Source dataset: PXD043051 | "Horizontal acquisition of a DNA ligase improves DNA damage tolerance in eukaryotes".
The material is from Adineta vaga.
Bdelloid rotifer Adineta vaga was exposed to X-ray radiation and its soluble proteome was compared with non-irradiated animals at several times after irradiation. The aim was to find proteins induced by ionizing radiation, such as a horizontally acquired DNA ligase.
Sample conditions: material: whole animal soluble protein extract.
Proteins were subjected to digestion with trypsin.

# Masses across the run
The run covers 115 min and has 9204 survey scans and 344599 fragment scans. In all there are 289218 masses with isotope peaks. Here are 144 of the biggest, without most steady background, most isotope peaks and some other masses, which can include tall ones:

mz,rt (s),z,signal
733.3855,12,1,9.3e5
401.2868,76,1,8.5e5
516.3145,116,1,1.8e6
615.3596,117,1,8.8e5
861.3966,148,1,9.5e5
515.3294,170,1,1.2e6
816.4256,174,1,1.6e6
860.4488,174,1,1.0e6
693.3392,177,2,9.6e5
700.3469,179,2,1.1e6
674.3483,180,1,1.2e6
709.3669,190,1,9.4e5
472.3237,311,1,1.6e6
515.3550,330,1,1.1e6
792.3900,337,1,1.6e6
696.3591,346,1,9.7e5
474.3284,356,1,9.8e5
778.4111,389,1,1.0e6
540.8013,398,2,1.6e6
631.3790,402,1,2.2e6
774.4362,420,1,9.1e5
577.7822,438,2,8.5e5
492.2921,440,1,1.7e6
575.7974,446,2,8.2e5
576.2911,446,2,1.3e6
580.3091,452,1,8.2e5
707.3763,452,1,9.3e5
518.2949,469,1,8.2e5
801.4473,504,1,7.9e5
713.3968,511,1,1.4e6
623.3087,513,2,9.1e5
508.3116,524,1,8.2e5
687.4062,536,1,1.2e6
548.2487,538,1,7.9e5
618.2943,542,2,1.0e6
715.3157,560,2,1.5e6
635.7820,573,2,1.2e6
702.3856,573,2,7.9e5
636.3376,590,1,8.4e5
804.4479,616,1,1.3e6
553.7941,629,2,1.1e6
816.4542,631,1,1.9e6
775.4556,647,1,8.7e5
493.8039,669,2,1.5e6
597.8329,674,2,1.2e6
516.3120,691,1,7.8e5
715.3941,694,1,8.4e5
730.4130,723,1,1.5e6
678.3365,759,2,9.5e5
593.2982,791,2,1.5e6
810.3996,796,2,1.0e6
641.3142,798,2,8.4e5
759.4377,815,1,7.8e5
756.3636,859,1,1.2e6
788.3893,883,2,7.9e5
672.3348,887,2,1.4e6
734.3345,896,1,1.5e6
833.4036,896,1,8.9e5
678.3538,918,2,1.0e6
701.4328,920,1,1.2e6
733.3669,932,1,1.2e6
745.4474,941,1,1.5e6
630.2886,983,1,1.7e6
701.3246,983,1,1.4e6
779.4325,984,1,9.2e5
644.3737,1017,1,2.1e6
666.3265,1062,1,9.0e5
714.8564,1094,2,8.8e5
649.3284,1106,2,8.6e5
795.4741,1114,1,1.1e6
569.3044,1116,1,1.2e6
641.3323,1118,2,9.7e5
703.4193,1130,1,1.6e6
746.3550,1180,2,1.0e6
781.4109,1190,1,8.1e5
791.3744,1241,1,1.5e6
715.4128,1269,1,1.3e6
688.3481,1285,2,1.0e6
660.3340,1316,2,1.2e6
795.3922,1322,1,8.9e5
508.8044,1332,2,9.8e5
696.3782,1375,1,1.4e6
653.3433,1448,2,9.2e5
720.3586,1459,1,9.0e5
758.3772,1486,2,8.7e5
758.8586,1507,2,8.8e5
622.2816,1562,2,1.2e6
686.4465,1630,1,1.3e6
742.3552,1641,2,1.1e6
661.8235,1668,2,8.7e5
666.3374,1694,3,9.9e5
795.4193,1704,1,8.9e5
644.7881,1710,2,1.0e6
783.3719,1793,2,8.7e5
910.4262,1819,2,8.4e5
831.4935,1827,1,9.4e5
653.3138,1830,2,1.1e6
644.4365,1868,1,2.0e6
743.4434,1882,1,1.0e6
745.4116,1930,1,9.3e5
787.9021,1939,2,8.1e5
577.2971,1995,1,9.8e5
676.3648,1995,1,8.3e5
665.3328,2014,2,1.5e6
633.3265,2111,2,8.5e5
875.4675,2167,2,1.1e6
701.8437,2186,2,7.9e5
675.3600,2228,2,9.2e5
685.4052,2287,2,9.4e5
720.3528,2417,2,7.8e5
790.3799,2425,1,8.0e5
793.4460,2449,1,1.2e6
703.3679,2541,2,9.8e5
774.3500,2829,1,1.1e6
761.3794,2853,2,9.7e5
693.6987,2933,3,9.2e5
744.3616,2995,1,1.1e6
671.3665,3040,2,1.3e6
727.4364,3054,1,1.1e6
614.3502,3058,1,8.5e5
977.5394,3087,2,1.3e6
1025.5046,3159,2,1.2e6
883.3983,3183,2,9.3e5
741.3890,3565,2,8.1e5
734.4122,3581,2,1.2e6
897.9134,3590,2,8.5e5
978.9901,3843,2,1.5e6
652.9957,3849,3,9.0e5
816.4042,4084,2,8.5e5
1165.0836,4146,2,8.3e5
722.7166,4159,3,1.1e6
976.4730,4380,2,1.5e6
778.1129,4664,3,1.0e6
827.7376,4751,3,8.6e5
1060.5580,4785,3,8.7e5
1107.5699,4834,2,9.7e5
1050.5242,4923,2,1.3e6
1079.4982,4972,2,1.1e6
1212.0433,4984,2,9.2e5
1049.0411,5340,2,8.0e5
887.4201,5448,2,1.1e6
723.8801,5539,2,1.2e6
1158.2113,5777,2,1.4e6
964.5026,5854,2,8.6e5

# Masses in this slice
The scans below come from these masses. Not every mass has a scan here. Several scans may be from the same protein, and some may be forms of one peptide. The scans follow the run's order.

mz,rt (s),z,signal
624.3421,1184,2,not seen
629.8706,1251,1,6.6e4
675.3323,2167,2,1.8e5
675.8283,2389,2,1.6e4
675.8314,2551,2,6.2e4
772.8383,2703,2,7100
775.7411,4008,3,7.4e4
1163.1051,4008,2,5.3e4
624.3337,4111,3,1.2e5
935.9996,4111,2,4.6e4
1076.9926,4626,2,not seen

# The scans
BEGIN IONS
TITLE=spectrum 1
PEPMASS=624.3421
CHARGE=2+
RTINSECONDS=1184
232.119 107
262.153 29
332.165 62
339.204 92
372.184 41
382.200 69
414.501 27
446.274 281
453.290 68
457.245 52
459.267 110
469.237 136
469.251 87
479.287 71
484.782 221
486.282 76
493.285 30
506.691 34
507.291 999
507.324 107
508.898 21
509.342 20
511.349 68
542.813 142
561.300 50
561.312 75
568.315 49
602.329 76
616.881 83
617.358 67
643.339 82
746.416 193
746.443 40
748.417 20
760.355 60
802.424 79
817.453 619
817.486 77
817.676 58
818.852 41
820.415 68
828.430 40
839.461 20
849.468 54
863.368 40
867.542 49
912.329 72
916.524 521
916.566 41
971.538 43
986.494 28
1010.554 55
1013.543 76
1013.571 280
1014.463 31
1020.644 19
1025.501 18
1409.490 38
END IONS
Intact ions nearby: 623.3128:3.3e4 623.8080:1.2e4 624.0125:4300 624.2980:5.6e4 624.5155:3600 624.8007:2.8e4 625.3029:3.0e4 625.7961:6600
Candidate sequences:
1. YAPVAK[+57.0215]DLASR - medium, 75%
2. none of these - very low, 25%
Source protein: Succinate dehydrogenase [ubiquinone] flavoprotein subunit, mitochondrial (EDS130_LOCUS12588, A0A814DMV3, Adineta ricciae), if the peptide is right
Ion assignments:
262.153  y_2
332.165  b_3
339.204  internal APVA
446.274  y_4
507.291  y_9^2
542.813  y_10^2
561.300  y_5
746.416  y_6
802.424  b_7
817.453  y_7
916.524  y_8
1013.571  y_9

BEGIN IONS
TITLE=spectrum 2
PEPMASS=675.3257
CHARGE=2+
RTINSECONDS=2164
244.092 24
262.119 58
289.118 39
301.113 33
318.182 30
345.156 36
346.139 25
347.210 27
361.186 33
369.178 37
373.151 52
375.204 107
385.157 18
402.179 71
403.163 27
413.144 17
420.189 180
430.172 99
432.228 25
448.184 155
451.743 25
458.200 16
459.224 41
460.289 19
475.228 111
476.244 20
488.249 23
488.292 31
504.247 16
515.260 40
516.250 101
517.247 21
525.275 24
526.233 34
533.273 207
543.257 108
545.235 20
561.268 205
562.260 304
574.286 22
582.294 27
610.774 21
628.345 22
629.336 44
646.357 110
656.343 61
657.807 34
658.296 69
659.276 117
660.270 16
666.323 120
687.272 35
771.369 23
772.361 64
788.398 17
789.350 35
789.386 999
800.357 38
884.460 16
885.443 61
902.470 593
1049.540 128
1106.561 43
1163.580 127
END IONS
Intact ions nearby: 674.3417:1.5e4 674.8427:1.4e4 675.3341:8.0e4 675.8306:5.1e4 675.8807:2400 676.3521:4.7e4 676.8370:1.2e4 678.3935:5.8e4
Candidate sequences:
1. GEGGFLINSNGER - high, 99%
Source protein: Succinate dehydrogenase [ubiquinone] flavoprotein subunit, mitochondrial (EDS130_LOCUS12588, A0A814DMV3, Adineta ricciae)
Ion assignments:
244.092  b_3
262.119  internal GGF
301.113  b_4
318.182  internal GFL
361.186  y_3
375.204  internal GGFL
420.189  a_5
430.172  b_5-18
448.184  b_5
451.743  y_8^2
458.200  y_4-17
475.228  y_4
525.275  y_9^2
533.273  a_6
543.257  b_6-18
545.235  y_5-17
561.268  b_6
562.260  y_5
582.294  y_11^2
656.343  b_7-18
658.296  y_6-18
659.276  y_6-17
666.323  parent-18^2
771.369  b_8-17
772.361  y_7-17
788.398  b_8
789.386  y_7
884.460  y_8-18
885.443  y_8-17
902.470  y_8
1049.540  y_9
1106.561  y_10
1163.580  y_11

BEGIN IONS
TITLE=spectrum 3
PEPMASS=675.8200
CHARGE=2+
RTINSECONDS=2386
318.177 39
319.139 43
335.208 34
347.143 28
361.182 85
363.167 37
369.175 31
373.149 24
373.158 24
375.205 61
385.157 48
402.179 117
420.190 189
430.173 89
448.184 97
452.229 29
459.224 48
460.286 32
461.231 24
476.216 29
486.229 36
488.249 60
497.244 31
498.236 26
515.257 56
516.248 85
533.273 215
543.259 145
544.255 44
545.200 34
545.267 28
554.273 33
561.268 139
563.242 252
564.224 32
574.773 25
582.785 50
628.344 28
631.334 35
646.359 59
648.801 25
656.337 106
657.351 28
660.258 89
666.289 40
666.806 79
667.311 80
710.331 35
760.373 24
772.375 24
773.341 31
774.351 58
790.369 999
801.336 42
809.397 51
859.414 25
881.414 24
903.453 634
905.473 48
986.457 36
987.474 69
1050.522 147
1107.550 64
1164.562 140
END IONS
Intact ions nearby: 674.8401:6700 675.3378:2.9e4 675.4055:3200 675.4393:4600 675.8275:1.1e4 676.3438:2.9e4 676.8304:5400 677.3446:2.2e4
Compared with scan 2, this peptide measures about 0.99 Da heavier. Shared peaks include scan 2's b_5, b_6 and y_3. Moved by the same mass, divided by the ion's charge: scan 2's y_4 to 476.216, y_5 to 563.242, y_7 to 790.369, y_8 to 903.453, y_8^2 to 452.229.
Candidate sequences:
1. GEGGFLINSN[+0.9840]GER - high, 98%
Source protein: Succinate dehydrogenase [ubiquinone] flavoprotein subunit, mitochondrial (EDS130_LOCUS12588, A0A814DMV3, Adineta ricciae)
Ion assignments:
361.182  y_3
375.205  internal GGFL
420.190  a_5
430.173  b_5-18
448.184  b_5
452.229  y_8^2
476.216  y_4
533.273  a_6
543.259  b_6-18
545.267  y_10-18^2
554.273  y_10^2
561.268  b_6
563.242  y_5
582.785  y_11^2
656.337  b_7-18
660.258  y_6-17
666.806  parent-18^2
667.311  parent-17^2
773.341  y_7-17
790.369  y_7
903.453  y_8
1050.522  y_9
1107.550  y_10
1164.562  y_11

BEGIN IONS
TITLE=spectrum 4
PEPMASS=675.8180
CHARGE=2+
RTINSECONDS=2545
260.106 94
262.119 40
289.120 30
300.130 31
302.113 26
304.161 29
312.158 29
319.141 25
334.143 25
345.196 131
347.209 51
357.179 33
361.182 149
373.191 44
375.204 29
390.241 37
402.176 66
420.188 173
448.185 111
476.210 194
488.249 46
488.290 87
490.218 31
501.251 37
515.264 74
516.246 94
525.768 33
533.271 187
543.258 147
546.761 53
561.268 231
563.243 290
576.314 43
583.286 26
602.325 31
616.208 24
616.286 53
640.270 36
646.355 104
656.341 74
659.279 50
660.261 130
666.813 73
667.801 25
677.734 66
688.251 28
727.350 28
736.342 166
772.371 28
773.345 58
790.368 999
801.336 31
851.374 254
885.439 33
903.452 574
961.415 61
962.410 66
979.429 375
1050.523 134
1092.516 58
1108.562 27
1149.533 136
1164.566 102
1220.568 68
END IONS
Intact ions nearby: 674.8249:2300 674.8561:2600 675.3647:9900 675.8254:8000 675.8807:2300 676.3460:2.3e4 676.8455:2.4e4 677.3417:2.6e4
Same precursor as scan 3, but 3 min later. Recurring here: that scan's b_6, y_3, y_4, y_5, y_7, y_8, y_9 and y_11.
Candidate sequences:
1. GEGGFLINSN[+0.9840]GER - high, 99%
Source protein: Succinate dehydrogenase [ubiquinone] flavoprotein subunit, mitochondrial (EDS130_LOCUS12588, A0A814DMV3, Adineta ricciae)
Ion assignments:
262.119  internal GGF
304.161  y_2
361.182  y_3
375.204  internal GGFL
420.188  a_5
448.185  b_5
476.210  y_4
488.290  internal FLIN
525.768  y_9^2
533.271  a_6
543.258  b_6-18
561.268  b_6
563.243  y_5
656.341  b_7-18
659.279  y_6-18
660.261  y_6-17
666.813  parent-18^2
773.345  y_7-17
790.368  y_7
885.439  y_8-18
903.452  y_8
1050.523  y_9
1164.566  y_11

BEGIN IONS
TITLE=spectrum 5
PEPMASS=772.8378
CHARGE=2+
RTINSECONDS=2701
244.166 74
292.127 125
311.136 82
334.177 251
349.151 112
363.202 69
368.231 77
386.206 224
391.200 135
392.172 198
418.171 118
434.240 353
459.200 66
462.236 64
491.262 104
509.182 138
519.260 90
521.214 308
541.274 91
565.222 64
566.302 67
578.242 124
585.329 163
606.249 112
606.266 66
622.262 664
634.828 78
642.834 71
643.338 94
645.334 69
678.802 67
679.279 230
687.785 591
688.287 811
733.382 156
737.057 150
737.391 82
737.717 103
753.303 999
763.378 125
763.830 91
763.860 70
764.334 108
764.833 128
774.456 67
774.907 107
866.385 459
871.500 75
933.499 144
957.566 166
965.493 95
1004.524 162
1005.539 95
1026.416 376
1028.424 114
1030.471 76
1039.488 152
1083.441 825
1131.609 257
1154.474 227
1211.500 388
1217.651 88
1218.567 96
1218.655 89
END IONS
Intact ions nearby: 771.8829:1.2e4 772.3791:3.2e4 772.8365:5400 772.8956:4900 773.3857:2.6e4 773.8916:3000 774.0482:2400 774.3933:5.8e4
Candidate sequences:
1. GIYGAGC[+57.0215]LMTEGC[+57.0215]R - high, 99%
Source protein: Succinate dehydrogenase [ubiquinone] flavoprotein subunit, mitochondrial (EDS130_LOCUS12588, A0A814DMV3, Adineta ricciae)
Ion assignments:
334.177  b_3
349.151  internal YGAG
363.202  a_4
391.200  b_4
392.172  y_3
434.240  a_5
462.236  b_5
491.262  a_6
519.260  b_6
521.214  y_4
606.249  y_11^2
622.262  y_5
687.785  y_12^2
688.287  y_12^2+i
753.303  y_6
763.830  parent-18^2
764.334  parent-18^2+i
764.833  parent-18^2+2i
866.385  y_7
1026.416  y_8
1083.441  y_9
1154.474  y_10
1211.500  y_11

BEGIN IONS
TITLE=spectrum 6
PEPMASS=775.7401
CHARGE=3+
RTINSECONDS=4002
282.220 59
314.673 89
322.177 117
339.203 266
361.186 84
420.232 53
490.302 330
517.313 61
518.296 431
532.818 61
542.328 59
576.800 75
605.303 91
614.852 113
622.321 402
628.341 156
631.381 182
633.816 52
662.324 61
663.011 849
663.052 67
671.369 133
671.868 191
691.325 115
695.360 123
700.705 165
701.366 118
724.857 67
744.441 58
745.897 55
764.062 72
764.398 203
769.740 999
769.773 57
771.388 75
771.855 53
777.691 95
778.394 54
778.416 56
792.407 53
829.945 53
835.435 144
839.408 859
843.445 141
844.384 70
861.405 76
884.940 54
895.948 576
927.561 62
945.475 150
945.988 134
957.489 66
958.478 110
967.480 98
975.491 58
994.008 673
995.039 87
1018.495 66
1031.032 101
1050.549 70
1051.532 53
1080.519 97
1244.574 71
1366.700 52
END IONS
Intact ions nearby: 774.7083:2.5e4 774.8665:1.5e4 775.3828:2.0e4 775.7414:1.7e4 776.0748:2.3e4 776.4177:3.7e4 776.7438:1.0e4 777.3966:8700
Candidate sequences:
1. QPIPVLPTVHYNMGGVPTNYK - fairly high, 90%
Source protein: Succinate dehydrogenase [ubiquinone] flavoprotein subunit, mitochondrial (EDS130_LOCUS12588, A0A814DMV3, Adineta ricciae)
Ion assignments:
322.177  b_3-17
339.203  b_3
517.313  b_5-18
518.296  b_5-17
532.818  b_10-18^2
622.321  y_5
631.381  b_6-17
663.011  y_18^3
671.369  b_12-18^2
671.868  b_12-17^2
700.705  y_19^3
745.897  b_13^2
769.740  parent-18^3
778.416  y_7
835.435  y_8
839.408  y_15^2
843.445  b_16-18^2
895.948  y_16^2
927.561  b_9-18
945.475  y_17^2
994.008  y_18^2
1050.549  y_19^2
1080.519  y_10

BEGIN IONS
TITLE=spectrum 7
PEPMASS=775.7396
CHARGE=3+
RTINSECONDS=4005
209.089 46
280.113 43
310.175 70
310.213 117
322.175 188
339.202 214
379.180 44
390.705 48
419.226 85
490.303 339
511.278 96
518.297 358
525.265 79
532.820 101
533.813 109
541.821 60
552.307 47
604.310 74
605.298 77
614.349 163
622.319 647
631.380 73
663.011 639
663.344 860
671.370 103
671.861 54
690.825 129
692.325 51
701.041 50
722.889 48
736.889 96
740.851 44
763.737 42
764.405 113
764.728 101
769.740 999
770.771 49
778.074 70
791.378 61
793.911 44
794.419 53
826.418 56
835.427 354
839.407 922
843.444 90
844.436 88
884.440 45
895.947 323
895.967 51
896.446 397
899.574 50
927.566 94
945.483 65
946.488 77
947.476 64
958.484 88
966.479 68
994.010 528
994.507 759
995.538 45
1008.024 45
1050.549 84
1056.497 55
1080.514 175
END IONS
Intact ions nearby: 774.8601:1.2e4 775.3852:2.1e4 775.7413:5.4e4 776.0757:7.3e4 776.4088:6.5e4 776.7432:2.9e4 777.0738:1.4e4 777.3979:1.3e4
The same precursor as scan 6 and at about the same time. Recurring here: scan 6's y_8, y_10, y_15^2, y_16^2, y_17^2, y_18^2, y_18^3 and y_19^2.
Candidate sequences:
1. QPIPVLPTVHYNMGGVPTNYK - high, 99%
Source protein: Succinate dehydrogenase [ubiquinone] flavoprotein subunit, mitochondrial (EDS130_LOCUS12588, A0A814DMV3, Adineta ricciae)
Ion assignments:
209.089  b_2-17
310.175  y_2
310.213  internal IPV
322.175  b_3-17
339.202  b_3
419.226  b_4-17
518.297  b_5-17
525.265  y_4
532.820  b_10-18^2
541.821  b_10^2
604.310  y_5-18
605.298  y_5-17
614.349  b_11-18^2
622.319  y_5
631.380  b_6-17
663.011  y_18^3
663.344  y_18^3+i
671.370  b_12-18^2
671.861  b_12-17^2
690.825  y_12^2
736.889  b_13-18^2
769.740  parent-18^3
793.911  b_15-18^2
794.419  b_15-18^2+i
835.427  y_8
839.407  y_15^2
843.444  b_16-18^2
895.947  y_16^2
896.446  y_16^2+i
927.566  b_9-18
945.483  y_17^2
966.479  y_9
994.010  y_18^2
994.507  y_18^2+i
1050.549  y_19^2
1080.514  y_10

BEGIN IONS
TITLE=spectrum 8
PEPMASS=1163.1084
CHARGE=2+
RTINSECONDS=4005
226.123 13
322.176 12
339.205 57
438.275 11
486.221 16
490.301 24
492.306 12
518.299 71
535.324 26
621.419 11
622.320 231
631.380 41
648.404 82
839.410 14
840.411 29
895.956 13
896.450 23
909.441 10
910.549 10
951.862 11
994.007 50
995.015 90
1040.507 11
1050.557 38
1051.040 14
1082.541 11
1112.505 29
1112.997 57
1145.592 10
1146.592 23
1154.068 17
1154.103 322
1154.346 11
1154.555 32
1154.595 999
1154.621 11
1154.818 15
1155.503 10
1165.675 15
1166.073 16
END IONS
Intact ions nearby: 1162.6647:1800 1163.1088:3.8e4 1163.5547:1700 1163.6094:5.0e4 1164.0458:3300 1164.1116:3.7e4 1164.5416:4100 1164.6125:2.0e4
The same neutral mass as scan 6, at another charge and at about the same time. Recurring here: that scan's b_3, y_5, y_15^2, y_16^2, y_18^2 and y_19^2.
Candidate sequences:
1. QPIPVLPTVHYNMGGVPTNYK - fairly high, 90%
Source protein: Succinate dehydrogenase [ubiquinone] flavoprotein subunit, mitochondrial (EDS130_LOCUS12588, A0A814DMV3, Adineta ricciae)
Ion assignments:
322.176  b_3-17
339.205  b_3
518.299  b_5-17
535.324  b_5
622.320  y_5
631.380  b_6-17
648.404  b_6
839.410  y_15^2
895.956  y_16^2
896.450  y_16^2+i
994.007  y_18^2
1050.557  y_19^2
1154.103  parent-18^2
1154.595  parent-17^2

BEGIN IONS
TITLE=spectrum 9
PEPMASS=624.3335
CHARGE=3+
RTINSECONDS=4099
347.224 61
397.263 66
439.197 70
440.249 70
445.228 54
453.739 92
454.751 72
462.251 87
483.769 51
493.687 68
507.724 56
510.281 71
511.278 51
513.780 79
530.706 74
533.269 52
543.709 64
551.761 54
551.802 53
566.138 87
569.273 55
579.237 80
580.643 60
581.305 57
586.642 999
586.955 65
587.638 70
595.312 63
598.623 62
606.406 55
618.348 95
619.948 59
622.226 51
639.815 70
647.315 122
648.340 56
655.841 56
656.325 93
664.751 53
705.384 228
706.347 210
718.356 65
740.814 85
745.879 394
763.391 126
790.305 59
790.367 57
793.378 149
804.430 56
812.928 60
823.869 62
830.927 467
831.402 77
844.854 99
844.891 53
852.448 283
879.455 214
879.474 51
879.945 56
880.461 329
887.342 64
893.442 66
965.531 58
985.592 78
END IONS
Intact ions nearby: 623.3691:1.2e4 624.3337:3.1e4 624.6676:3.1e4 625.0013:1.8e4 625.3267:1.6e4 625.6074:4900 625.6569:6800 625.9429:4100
Candidate sequences:
1. LPGISETAHIFSGVDVTK - high, 99%
Source protein: Succinate dehydrogenase [ubiquinone] flavoprotein subunit, mitochondrial (EDS130_LOCUS12588, A0A814DMV3, Adineta ricciae)
Ion assignments:
439.197  internal ETAH
445.228  y_4-17
453.739  b_9^2
510.281  b_10^2
551.802  y_10^2
586.642  y_17^3
618.348  y_6
655.841  b_13^2
705.384  y_7
745.879  y_14^2
830.927  y_16^2
852.448  y_8
879.455  y_17^2
965.531  y_9

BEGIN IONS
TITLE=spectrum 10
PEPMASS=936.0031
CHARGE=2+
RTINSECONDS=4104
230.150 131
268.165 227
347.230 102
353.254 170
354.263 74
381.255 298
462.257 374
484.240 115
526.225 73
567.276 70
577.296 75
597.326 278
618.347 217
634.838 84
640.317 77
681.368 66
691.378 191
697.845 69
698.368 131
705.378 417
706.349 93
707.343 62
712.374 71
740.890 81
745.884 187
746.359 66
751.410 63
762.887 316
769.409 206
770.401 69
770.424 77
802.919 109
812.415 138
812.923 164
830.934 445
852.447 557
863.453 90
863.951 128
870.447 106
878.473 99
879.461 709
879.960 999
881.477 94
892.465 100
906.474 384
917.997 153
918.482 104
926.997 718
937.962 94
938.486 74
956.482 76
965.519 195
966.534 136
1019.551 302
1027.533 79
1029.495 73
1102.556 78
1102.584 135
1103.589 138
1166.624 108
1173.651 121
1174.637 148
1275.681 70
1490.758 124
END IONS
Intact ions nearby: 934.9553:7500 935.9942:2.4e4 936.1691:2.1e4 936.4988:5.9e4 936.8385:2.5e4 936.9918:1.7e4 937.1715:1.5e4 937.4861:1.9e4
The same neutral mass as scan 9, at another charge and at about the same time. Recurring here: that scan's y_6, y_7, y_8, y_9, y_14^2, y_16^2 and y_17^2.
Candidate sequences:
1. LPGISETAHIFSGVDVTK - high, 99%
Source protein: Succinate dehydrogenase [ubiquinone] flavoprotein subunit, mitochondrial (EDS130_LOCUS12588, A0A814DMV3, Adineta ricciae)
Ion assignments:
230.150  y_2-18
268.165  b_3
347.230  y_3
353.254  a_4
381.255  b_4
462.257  y_4
484.240  internal PGISE
597.326  b_6
618.347  y_6
698.368  b_7
705.378  y_7
745.884  y_14^2
751.410  b_8-18
762.887  b_15^2
769.409  b_8
812.415  b_16^2
812.923  b_16^2+i
830.934  y_16^2
852.447  y_8
870.447  y_17-18^2
878.473  a_9
879.461  y_17^2
879.960  y_17^2+i
906.474  b_9
926.997  parent-18^2
965.519  y_9
1019.551  b_10
1102.584  y_10
1103.589  y_10+i
1166.624  b_11
1490.758  y_14

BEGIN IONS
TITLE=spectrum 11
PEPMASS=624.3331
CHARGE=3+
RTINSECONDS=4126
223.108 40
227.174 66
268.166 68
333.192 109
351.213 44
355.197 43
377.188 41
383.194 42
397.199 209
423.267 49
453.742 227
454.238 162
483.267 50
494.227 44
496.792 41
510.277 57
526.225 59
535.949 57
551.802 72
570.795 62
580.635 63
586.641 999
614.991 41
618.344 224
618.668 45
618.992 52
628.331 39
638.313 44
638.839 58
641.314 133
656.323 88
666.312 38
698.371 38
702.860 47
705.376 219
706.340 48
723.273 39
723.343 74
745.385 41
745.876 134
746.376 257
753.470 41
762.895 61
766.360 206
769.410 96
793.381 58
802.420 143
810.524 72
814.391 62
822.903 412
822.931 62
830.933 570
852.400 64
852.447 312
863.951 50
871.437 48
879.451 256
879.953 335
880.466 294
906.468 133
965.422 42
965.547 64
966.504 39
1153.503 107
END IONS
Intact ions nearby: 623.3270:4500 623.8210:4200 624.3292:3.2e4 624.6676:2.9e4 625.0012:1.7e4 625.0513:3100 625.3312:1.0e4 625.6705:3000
The same precursor as scan 9 and at about the same time. Recurring here: scan 9's y_7, y_8, y_9, y_10^2, y_14^2, y_16^2, y_17^2 and y_17^3.
Candidate sequences:
1. LPGISETAHIFSGVDVTK - high, 99%
Source protein: Succinate dehydrogenase [ubiquinone] flavoprotein subunit, mitochondrial (EDS130_LOCUS12588, A0A814DMV3, Adineta ricciae)
Ion assignments:
268.166  b_3
355.197  internal PGIS
453.742  b_9^2
483.267  y_9^2
510.277  b_10^2
551.802  y_10^2
586.641  y_17^3
618.344  y_6
618.668  parent-17^3
698.371  b_7
705.376  y_7
745.876  y_14^2
762.895  b_15^2
769.410  b_8
802.420  y_15^2
830.933  y_16^2
852.447  y_8
879.451  y_17^2
879.953  y_17^2+i
906.468  b_9
965.547  y_9

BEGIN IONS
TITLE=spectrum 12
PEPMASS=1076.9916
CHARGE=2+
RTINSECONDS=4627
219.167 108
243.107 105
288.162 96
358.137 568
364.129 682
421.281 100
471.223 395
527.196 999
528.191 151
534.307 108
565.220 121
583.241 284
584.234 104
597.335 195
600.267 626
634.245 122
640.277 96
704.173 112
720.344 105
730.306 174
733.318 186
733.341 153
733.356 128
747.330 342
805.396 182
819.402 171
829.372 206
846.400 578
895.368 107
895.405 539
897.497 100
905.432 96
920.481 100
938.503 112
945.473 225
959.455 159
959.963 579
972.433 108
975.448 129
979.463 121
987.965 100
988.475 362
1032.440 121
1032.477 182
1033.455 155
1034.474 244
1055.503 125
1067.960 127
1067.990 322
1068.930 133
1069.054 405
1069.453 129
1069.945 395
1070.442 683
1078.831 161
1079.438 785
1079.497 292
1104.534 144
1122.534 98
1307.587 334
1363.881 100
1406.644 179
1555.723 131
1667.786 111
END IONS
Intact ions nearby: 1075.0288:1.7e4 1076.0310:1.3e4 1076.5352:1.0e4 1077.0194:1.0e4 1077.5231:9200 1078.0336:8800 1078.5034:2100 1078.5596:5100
Candidate sequences:
1. NQDLEFVQFHPTGIYGAGC[+57.0215] - high, 99%
Source protein: Succinate dehydrogenase [ubiquinone] flavoprotein subunit, mitochondrial (EDS130_LOCUS12588, A0A814DMV3, Adineta ricciae)
Ion assignments:
243.107  b_2
358.137  b_3
364.129  y_4
471.223  b_4
527.196  y_5
583.241  b_5-17
600.267  b_5
640.277  y_6
720.344  b_12-17^2
730.306  b_6-17
747.330  b_6
805.396  b_14-17^2
829.372  b_7-17
846.400  b_7
895.405  y_9
959.455  b_17^2
979.463  b_18-17^2
987.965  b_18^2
1032.440  y_10
1067.990  parent-18^2
1307.587  y_12
1406.644  y_13

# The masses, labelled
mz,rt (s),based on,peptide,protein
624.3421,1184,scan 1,YAPVAK[+57.0215]DLASR (uncertain),"Succinate dehydrogenase [ubiquinone] flavoprotein subunit, mitochondrial (A0A814DMV3), if the peptide is right"
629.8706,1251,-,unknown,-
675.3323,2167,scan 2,GEGGFLINSNGER,"Succinate dehydrogenase [ubiquinone] flavoprotein subunit, mitochondrial (A0A814DMV3)"
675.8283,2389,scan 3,GEGGFLINSN[+0.9840]GER,"Succinate dehydrogenase [ubiquinone] flavoprotein subunit, mitochondrial (A0A814DMV3)"
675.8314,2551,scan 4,GEGGFLINSN[+0.9840]GER,"Succinate dehydrogenase [ubiquinone] flavoprotein subunit, mitochondrial (A0A814DMV3)"
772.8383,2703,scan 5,GIYGAGC[+57.0215]LMTEGC[+57.0215]R,"Succinate dehydrogenase [ubiquinone] flavoprotein subunit, mitochondrial (A0A814DMV3)"
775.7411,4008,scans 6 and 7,QPIPVLPTVHYNMGGVPTNYK,"Succinate dehydrogenase [ubiquinone] flavoprotein subunit, mitochondrial (A0A814DMV3)"
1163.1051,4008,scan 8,QPIPVLPTVHYNMGGVPTNYK,"Succinate dehydrogenase [ubiquinone] flavoprotein subunit, mitochondrial (A0A814DMV3)"
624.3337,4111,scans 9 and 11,LPGISETAHIFSGVDVTK,"Succinate dehydrogenase [ubiquinone] flavoprotein subunit, mitochondrial (A0A814DMV3)"
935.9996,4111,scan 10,LPGISETAHIFSGVDVTK,"Succinate dehydrogenase [ubiquinone] flavoprotein subunit, mitochondrial (A0A814DMV3)"
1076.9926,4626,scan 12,NQDLEFVQFHPTGIYGAGC[+57.0215],"Succinate dehydrogenase [ubiquinone] flavoprotein subunit, mitochondrial (A0A814DMV3)"

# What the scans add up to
- Scans 2, 3, 4, 5, 6, 7, 8, 9, 10, 11 and 12: 5 peptides of Succinate dehydrogenase [ubiquinone] flavoprotein subunit, mitochondrial (EDS130_LOCUS12588, A0A814DMV3, Adineta ricciae). These scans cover residues 286-324 and 379-417 of its 667 residues. Scan 1 may belong here too.